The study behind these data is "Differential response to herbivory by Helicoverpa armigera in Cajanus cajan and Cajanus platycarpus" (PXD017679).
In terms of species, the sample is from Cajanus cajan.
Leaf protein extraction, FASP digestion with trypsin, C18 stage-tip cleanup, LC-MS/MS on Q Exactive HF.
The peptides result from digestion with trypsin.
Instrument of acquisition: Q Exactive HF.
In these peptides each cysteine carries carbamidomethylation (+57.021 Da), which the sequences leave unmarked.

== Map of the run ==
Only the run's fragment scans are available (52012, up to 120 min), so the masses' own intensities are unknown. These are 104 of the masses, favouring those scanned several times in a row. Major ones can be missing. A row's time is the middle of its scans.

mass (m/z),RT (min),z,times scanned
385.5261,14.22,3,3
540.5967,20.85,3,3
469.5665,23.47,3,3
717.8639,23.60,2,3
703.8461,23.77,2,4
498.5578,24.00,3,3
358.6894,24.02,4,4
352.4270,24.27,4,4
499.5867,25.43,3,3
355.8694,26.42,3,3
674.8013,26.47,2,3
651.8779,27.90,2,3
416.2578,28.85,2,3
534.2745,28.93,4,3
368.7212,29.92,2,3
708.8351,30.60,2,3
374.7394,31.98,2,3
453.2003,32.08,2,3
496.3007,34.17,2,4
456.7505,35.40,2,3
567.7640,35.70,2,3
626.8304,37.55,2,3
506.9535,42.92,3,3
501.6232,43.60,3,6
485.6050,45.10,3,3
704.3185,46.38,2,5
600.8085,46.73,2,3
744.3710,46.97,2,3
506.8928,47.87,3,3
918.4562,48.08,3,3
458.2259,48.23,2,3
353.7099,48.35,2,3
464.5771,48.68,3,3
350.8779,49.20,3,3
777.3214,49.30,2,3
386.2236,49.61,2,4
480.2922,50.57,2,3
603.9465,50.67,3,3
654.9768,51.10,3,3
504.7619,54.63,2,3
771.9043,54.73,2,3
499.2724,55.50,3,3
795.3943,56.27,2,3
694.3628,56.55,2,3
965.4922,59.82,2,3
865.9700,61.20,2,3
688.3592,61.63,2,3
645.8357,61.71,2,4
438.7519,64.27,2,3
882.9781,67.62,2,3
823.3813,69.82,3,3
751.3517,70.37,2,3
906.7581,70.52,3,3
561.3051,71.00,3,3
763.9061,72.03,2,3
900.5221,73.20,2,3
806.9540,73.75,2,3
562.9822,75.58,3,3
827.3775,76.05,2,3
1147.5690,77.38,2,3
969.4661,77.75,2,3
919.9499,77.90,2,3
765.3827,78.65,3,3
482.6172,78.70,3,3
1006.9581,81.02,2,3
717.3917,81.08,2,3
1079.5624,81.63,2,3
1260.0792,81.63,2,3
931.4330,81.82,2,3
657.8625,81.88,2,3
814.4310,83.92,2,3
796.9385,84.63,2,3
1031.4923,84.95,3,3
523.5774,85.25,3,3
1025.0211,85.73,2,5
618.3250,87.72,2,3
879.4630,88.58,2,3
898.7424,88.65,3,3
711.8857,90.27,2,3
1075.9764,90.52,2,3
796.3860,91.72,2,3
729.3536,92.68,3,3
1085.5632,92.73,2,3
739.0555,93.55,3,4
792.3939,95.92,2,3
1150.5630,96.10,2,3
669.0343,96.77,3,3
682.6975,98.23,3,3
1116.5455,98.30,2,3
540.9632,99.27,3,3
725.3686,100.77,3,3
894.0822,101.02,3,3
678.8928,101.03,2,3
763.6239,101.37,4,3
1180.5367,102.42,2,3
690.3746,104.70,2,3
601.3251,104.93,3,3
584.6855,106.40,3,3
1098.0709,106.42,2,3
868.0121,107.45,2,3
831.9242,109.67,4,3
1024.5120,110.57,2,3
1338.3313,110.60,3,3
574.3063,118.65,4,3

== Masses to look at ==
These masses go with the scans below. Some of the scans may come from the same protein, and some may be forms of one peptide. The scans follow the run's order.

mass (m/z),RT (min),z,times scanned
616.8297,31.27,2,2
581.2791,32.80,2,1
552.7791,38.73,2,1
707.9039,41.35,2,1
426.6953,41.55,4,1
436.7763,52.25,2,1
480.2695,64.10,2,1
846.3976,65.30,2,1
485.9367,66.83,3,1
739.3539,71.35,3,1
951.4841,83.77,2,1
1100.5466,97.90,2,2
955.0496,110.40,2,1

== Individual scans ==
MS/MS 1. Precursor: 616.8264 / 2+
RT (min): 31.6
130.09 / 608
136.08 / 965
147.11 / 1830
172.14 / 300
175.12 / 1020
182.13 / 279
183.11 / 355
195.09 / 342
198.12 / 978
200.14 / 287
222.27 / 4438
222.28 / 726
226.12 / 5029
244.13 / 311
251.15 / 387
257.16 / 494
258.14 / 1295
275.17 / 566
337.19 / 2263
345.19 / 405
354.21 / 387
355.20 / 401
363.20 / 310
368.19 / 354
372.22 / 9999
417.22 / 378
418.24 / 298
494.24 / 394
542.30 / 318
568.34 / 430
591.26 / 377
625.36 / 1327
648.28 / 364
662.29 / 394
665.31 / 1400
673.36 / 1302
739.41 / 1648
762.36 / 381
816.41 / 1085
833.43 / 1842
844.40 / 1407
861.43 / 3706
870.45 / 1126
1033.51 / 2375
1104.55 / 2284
Identified fragments:
| m/z | ion |
|---|---|
| 147.11 | y1 +K |
| 275.17 | y2 +Q |
| 372.22 | y3 +P |
| 568.34 | y5 +PV |
| 625.36 | y6 +G |
| 739.41 | y7 +N |
| 870.45 | y8 +M |
| 1033.51 | y9 +Y |
| 1104.55 | y10 +A |
| 200.14 | b2 +KA |
| 363.20 | b3 +Y |
| 494.24 | b4 +M |
| 665.31 | b6 +NG |
| 762.36 | b7 +P |
| 861.43 | b8 +V |
| 130.09 | y1-NH3 |
| 257.16 | y2-H2O |
| 258.14 | y2-NH3 |
| 354.21 | y3-H2O |
| 355.20 | y3-NH3 |
| 182.13 | b2-H2O |
| 183.11 | b2-NH3 |
| 345.19 | b3-H2O |
| 591.26 | b5-NH3 |
| 648.28 | b6-NH3 |
| 844.40 | b8-NH3 |
| 172.14 | a2 |
| 833.43 | a8 |
| 198.12 | internal-PQ-CO |
| 226.12 | internal-PQ |
| 368.19 | internal-NGPV |
| 136.08 | Imm-Y |
Match: KAYMNGPVPQK, 99%
From: Inactive purple acid phosphatase 29 (KK1_011301, A0A151TYG9)

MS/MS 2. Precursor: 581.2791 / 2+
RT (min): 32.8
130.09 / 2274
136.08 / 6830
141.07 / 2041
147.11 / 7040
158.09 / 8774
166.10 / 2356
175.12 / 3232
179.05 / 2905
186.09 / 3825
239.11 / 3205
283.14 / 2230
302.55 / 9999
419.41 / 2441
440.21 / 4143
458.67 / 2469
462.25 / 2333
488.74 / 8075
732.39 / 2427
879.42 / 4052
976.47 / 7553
Identified fragments: -
Match: none found

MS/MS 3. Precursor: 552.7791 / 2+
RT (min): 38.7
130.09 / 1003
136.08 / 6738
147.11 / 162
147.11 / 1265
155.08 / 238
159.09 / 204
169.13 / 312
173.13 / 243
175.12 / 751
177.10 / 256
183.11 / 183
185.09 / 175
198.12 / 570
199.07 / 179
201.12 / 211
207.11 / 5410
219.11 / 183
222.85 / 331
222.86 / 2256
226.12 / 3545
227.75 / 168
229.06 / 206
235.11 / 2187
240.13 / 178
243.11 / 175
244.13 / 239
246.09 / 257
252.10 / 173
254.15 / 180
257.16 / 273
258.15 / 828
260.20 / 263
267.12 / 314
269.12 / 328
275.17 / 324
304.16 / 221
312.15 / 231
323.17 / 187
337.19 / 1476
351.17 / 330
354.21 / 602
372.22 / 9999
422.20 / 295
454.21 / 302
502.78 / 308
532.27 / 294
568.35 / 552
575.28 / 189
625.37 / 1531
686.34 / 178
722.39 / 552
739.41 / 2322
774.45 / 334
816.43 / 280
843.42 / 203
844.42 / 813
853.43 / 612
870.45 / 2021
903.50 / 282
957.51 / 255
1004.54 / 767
Against scan 1, this peptide measures about 128.09 Da lighter. Shared peaks include that scan's y1, y2, y3, y5, y6, y7 and y8. Shifted by that mass: scan 1's b3 to 235.11 (b2 here).
Identified fragments:
| m/z | ion |
|---|---|
| 147.11 | y1 +K |
| 275.17 | y2 +Q |
| 372.22 | y3 +P |
| 568.35 | y5 +PV |
| 625.37 | y6 +G |
| 739.41 | y7 +N |
| 870.45 | y8 +M |
| 235.11 | b2 +AY |
| 130.09 | y1-NH3 |
| 257.16 | y2-H2O |
| 258.15 | y2-NH3 |
| 354.21 | y3-H2O |
| 722.39 | y7-NH3 |
| 853.43 | y8-NH3 |
| 207.11 | a2 |
| 155.08 | internal-GP |
| 198.12 | internal-PQ-CO |
| 226.12 | internal-PQ |
| 246.09 | internal-MN |
| 254.15 | internal-GPV |
| 269.12 | internal-NGP |
| 136.08 | Imm-Y |
Match: AYMNGPVPQK, 99%
From: Inactive purple acid phosphatase 29 (KK1_011301, A0A151TYG9)

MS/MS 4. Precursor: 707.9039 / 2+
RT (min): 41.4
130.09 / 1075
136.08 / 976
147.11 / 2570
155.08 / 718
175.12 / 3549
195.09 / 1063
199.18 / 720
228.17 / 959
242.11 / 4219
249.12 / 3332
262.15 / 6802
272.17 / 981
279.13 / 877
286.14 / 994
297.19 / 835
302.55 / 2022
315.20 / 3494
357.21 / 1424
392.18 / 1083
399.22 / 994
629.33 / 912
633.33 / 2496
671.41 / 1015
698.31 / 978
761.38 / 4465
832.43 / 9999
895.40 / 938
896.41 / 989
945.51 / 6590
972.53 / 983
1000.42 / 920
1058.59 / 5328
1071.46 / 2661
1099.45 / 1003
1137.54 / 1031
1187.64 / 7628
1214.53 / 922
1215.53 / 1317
Identified fragments:
| m/z | ion |
|---|---|
| 175.12 | y1 +R |
| 262.15 | y2 +S |
| 633.33 | y6 |
| 761.38 | y7 +Q |
| 832.43 | y8 +A |
| 945.51 | y9 +L |
| 1058.59 | y10 +L |
| 1187.64 | y11 +E |
| 228.17 | b2 +VK |
| 357.21 | b3 +E |
Match: VKELLAQGVSQSR, 99%
From: Eukaryotic translation initiation factor 3 subunit C (KK1_023802, A0A151TK78)

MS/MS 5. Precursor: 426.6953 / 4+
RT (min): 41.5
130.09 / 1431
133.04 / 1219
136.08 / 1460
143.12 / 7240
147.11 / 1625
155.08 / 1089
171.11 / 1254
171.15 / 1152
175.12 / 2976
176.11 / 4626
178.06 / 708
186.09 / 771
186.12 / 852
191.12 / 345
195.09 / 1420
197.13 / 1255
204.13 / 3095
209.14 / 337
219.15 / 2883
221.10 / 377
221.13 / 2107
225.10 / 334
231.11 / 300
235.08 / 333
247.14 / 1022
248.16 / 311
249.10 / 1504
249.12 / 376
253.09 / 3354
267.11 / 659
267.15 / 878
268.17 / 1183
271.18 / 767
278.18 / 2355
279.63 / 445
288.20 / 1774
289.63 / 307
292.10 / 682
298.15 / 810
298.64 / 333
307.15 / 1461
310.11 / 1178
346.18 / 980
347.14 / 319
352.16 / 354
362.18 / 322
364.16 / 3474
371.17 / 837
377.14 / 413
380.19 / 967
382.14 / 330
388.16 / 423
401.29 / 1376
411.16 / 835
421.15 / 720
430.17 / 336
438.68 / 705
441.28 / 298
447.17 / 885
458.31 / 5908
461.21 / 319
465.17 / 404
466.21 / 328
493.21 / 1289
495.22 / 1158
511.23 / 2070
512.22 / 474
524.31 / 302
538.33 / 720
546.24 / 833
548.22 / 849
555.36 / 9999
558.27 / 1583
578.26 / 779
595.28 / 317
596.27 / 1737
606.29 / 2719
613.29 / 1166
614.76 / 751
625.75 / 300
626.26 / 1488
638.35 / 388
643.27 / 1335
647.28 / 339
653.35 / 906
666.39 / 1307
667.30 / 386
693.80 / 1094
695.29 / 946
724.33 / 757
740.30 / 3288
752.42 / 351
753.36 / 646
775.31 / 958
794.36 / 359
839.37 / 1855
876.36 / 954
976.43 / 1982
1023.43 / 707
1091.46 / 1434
Identified fragments:
| m/z | ion |
|---|---|
| 147.11 | y1 +K |
| 204.13 | y2 +G |
| 364.16 | y3 +C |
| 511.23 | y4 +F |
| 626.26 | y5 +D |
| 740.30 | y6 +N |
| 839.37 | y7 +V |
| 976.43 | y8 +H |
| 1091.46 | y9 +D |
| 614.76 | y10(2+) +H |
| 643.27 | y11(2+) +G |
| 693.80 | y12(2+) +T |
| 171.11 | b2 +AV |
| 130.09 | y1-NH3 |
| 186.12 | y2-H2O |
| 347.14 | y3-NH3 |
| 143.12 | a2 |
| 310.11 | internal-GHD |
| 352.16 | internal-DHV |
| 377.14 | internal-NDF |
| 411.16 | internal-TGHD |
| 447.17 | internal-GHDH |
| 466.21 | internal-DHVN |
| 133.04 | Imm-C(cam) |
Match: AVFTGHDHVNDFCGK, 99%
From: Inactive purple acid phosphatase 29 (KK1_011301, A0A151TYG9)
Likely co-fragmented peptide: LEHDTQPGLLR (3+), giving y1 175.12, y2 288.20, b3 380.19, y3 401.29, y4 458.31, b4 495.22, y5 555.36, b5 596.27, b6 724.33

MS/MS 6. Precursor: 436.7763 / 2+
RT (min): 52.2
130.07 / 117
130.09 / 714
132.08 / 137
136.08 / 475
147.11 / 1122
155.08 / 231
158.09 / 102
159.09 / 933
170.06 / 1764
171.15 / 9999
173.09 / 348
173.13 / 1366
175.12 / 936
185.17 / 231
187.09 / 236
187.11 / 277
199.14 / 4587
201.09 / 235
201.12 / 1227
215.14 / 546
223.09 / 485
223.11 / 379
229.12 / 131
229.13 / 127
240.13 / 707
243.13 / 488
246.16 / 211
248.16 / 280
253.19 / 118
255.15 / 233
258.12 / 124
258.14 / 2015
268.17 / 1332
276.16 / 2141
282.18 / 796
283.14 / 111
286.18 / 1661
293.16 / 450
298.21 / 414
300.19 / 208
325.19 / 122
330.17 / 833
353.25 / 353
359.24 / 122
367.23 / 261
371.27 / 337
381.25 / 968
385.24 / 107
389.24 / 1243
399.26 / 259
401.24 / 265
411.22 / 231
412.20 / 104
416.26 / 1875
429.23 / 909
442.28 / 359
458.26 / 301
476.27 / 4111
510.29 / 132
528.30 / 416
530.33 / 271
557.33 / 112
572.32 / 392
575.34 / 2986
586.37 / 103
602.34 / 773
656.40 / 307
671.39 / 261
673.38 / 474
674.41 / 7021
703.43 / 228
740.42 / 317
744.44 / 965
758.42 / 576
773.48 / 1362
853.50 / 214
Identified fragments:
| m/z | ion |
|---|---|
| 147.11 | y1 +K |
| 276.16 | y2 +E |
| 389.24 | y3 +L |
| 476.27 | y4 +S |
| 575.34 | y5 +V |
| 674.41 | y6 +V |
| 773.48 | y7 +V |
| 199.14 | b2 +VV |
| 298.21 | b3 +V |
| 130.09 | y1-NH3 |
| 258.14 | y2-H2O |
| 458.26 | y4-H2O |
| 557.33 | y5-H2O |
| 656.40 | y6-H2O |
| 171.15 | a2 |
| 173.13 | internal-SL-CO |
| 187.11 | internal-VS |
| 201.12 | internal-SL |
| 215.14 | internal-LE-CO |
| 243.13 | internal-LE |
| 268.17 | internal-VVS-H2O |
| 282.18 | internal-VSL-H2O |
| 286.18 | internal-VVS |
| 300.19 | internal-VSL |
| 330.17 | internal-SLE |
| 385.24 | internal-VVVS |
| 399.26 | internal-VVSL |
| 429.23 | internal-VSLE |
Match: VVVVSLEK, 99%
From: Inactive purple acid phosphatase 29 (KK1_011301, A0A151TYG9)
Likely co-fragmented peptide: EAAWGLAR (2+), giving y1 175.12, b2 201.09, y2 246.16, y3 359.24, y4 416.26, y5 602.34, y6 673.38

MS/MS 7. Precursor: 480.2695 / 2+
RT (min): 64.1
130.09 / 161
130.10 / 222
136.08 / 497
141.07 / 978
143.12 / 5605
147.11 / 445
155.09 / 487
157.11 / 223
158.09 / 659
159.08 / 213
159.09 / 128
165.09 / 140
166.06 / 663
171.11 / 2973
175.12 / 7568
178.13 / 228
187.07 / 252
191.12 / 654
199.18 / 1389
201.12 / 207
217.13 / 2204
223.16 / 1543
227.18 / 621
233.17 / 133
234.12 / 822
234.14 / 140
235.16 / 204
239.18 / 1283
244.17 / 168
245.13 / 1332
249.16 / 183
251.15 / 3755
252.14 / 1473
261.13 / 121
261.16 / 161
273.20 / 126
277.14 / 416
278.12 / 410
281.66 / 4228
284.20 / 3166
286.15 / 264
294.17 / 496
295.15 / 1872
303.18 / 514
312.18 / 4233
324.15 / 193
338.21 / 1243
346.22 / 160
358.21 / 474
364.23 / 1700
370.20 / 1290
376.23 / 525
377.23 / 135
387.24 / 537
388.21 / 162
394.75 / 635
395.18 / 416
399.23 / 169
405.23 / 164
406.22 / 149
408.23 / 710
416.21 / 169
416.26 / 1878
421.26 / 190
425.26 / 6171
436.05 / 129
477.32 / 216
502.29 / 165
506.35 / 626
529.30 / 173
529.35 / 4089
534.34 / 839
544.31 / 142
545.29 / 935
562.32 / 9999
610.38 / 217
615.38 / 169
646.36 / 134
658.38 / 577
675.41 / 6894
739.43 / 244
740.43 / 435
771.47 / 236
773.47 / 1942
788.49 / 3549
Identified fragments: -
Match: unknown

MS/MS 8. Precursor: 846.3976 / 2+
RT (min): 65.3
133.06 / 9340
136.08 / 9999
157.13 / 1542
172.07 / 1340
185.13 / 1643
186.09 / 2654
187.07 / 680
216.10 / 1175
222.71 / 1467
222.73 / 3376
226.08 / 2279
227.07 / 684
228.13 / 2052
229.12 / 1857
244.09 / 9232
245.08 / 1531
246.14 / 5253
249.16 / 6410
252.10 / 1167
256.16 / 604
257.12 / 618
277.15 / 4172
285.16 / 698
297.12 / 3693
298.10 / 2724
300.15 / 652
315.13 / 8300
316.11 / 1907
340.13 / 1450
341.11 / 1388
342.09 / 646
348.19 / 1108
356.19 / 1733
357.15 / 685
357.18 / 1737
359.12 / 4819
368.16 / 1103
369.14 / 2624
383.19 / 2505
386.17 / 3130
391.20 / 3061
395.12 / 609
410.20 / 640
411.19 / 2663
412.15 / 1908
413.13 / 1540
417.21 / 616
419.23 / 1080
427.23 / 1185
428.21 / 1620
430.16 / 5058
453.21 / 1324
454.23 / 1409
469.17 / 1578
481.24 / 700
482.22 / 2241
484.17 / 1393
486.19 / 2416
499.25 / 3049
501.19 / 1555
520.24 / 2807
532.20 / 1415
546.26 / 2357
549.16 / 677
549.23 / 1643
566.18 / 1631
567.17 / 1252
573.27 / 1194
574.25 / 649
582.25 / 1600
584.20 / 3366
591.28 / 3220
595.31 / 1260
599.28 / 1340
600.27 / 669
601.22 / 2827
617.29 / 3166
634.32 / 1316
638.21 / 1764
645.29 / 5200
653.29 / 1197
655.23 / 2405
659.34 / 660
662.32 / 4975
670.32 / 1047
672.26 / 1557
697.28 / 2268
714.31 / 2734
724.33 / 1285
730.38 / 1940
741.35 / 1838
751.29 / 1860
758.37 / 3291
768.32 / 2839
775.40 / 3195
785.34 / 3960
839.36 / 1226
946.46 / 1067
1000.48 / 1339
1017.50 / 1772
Identified fragments: -
Match: unknown

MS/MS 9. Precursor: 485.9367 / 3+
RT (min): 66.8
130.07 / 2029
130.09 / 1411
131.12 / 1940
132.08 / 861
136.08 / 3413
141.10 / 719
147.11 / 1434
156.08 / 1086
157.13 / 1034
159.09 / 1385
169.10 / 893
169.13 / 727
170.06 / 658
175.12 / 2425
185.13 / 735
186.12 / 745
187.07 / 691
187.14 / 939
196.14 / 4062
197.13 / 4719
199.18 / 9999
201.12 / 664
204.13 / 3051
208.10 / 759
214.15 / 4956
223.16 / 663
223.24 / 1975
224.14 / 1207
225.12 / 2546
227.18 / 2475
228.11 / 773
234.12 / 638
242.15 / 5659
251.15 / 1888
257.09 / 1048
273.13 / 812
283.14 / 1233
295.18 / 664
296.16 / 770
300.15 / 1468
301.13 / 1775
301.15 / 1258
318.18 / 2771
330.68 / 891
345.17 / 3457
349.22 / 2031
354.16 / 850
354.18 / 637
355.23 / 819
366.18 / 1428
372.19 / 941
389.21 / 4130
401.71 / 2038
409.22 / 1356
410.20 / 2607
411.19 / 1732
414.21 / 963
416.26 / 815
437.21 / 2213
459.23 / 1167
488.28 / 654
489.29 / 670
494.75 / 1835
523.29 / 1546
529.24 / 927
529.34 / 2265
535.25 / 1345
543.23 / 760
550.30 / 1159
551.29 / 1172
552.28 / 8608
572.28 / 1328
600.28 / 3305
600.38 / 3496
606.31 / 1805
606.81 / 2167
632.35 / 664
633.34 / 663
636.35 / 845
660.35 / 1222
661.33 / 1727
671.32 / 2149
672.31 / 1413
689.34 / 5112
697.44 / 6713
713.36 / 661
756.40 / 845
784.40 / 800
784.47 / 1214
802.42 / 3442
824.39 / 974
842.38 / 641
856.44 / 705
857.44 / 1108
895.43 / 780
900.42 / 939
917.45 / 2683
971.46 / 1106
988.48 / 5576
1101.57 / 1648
Identified fragments:
| m/z | ion |
|---|---|
| 147.11 | y1 +K |
| 204.13 | y2 +G |
| 318.18 | y3 +N |
| 389.21 | y4 +A |
| 552.28 | y5 +Y |
| 689.34 | y6 +H |
| 345.17 | y6(2+) |
| 802.42 | y7 +L |
| 401.71 | y7(2+) |
| 917.45 | y8 +D |
| 459.23 | y8(2+) |
| 988.48 | y9 +A |
| 494.75 | y9(2+) |
| 1101.57 | y10 +I |
| 551.29 | y10(2+) |
| 227.18 | b2 +IL |
| 355.23 | b3 +Q |
| 130.09 | y1-NH3 |
| 186.12 | y2-H2O |
| 301.15 | y3-NH3 |
| 372.19 | y4-NH3 |
| 535.25 | y5-NH3 |
| 672.31 | y6-NH3 |
| 900.42 | y8-NH3 |
| 971.46 | y9-NH3 |
| 606.31 | y11-H2O(2+) |
| 606.81 | y11-NH3(2+) |
| 199.18 | a2 |
| 157.13 | internal-IA-CO |
| 185.13 | internal-IA |
| 187.07 | internal-AD |
| 214.15 | internal-LQ-CO |
| 223.16 | internal-LH-CO |
| 242.15 | internal-LQ |
| 251.15 | internal-LH |
| 273.13 | internal-HY-CO |
| 300.15 | internal-IAD |
| 301.13 | internal-HY |
| 366.18 | internal-DLH |
| 414.21 | internal-LHY |
| 437.21 | internal-ADLH |
| 529.24 | internal-DLHY |
| 136.08 | Imm-Y |
Match: ILQIADLHYANGK, 99%
From: Inactive purple acid phosphatase 29 (KK1_011301, A0A151TYG9)

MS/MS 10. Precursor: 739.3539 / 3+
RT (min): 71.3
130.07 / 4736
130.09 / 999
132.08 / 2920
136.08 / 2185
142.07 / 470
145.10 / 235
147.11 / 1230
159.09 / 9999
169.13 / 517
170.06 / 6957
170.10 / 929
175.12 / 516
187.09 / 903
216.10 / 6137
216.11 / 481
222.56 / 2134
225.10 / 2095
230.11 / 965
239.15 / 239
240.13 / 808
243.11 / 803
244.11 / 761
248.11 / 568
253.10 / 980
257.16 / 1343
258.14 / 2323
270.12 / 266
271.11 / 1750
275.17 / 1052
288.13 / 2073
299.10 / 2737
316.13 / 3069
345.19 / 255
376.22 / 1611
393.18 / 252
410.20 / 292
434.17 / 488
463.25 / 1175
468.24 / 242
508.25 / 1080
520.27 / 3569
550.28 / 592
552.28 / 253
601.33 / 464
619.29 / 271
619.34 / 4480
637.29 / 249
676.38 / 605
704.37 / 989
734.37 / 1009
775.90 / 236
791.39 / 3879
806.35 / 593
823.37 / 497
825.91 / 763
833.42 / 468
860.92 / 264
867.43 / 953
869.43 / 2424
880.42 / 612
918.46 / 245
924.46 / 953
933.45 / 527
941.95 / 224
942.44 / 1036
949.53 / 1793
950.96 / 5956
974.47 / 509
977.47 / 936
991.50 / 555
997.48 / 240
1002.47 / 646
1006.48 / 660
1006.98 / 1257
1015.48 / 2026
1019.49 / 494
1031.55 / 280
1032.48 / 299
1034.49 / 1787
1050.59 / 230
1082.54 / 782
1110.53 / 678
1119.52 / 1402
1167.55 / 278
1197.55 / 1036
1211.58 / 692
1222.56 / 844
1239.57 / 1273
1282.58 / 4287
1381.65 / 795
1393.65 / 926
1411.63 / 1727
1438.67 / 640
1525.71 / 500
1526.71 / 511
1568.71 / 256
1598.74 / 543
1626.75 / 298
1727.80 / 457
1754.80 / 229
Identified fragments: -
Match: no confident match

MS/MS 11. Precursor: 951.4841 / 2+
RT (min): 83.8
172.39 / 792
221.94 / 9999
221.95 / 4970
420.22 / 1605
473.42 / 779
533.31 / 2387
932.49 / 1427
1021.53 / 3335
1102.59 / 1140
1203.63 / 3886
Identified fragments:
| m/z | ion |
|---|---|
| 420.22 | y3 +WSK |
| 533.31 | y4 +L |
| 932.49 | y8 |
| 1102.59 | y10 +GI |
| 1203.63 | y11 +T |
Match: LDDQNLTGIDGQVLWSK, 90%
From: Inactive purple acid phosphatase 29 (KK1_011301, A0A151TYG9)

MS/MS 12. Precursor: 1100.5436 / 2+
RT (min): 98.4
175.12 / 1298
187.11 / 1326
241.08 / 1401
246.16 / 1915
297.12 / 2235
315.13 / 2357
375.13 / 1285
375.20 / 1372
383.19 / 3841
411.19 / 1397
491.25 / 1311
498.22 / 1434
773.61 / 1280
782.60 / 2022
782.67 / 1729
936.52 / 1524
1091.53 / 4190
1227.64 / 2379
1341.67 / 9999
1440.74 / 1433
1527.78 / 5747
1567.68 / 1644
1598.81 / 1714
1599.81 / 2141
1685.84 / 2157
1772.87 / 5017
Identified fragments:
| m/z | ion |
|---|---|
| 175.12 | y1 +R |
| 246.16 | y2 +A |
| 375.20 | y3 +E |
| 1227.64 | y11 |
| 1341.67 | y12 +N |
| 1440.74 | y13 +V |
| 1527.78 | y14 +S |
| 1598.81 | y15 +A |
| 1685.84 | y16 +S |
| 1772.87 | y17 +S |
| 315.13 | b3 +QEG |
| 241.08 | b2-NH3 |
| 297.12 | b3-H2O |
| 411.19 | b4-NH3 |
| 498.22 | b5-NH3 |
| 1091.53 | prec-H2O(2+) |
| 187.11 | internal-SV |
| 1599.81 | y15 iso1 |
Match: QEGISSASVNSGFFTTLVEAR, 99%
From: Inactive purple acid phosphatase 29 (KK1_011301, A0A151TYG9)

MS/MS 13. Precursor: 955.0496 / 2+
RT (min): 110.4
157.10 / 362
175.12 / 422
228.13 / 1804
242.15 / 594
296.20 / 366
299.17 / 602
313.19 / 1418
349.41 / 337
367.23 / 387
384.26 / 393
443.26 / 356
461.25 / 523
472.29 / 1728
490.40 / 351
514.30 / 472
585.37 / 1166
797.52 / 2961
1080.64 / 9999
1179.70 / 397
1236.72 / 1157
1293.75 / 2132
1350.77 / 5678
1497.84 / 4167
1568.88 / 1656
Identified fragments: -
Match: none found

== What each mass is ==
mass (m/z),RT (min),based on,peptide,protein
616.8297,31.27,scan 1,KAYMNGPVPQK,Inactive purple acid phosphatase 29 (A0A151TYG9)
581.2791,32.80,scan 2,unassigned,-
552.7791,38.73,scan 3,AYMNGPVPQK,Inactive purple acid phosphatase 29 (A0A151TYG9)
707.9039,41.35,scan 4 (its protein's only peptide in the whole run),VKELLAQGVSQSR,Eukaryotic translation initiation factor 3 subunit C (A0A151TK78) (rests on one peptide)
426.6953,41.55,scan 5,AVFTGHDHVNDFCGK,Inactive purple acid phosphatase 29 (A0A151TYG9)
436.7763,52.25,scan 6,VVVVSLEK,Inactive purple acid phosphatase 29 (A0A151TYG9)
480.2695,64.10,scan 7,unassigned,-
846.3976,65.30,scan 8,unassigned,-
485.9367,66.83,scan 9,ILQIADLHYANGK,Inactive purple acid phosphatase 29 (A0A151TYG9)
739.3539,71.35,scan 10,unassigned,-
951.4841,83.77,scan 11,LDDQNLTGIDGQVLWSK,Inactive purple acid phosphatase 29 (A0A151TYG9)
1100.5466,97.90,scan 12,QEGISSASVNSGFFTTLVEAR,Inactive purple acid phosphatase 29 (A0A151TYG9)
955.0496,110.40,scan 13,unassigned,-

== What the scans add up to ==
- Scans 1, 3, 5, 6, 9, 11 and 12: 7 peptides of Inactive purple acid phosphatase 29 (KK1_011301, A0A151TYG9). These scans cover residues 45-57, 229-239, 268-288, 292-306, 334-341 and 359-375 of its 403 residues.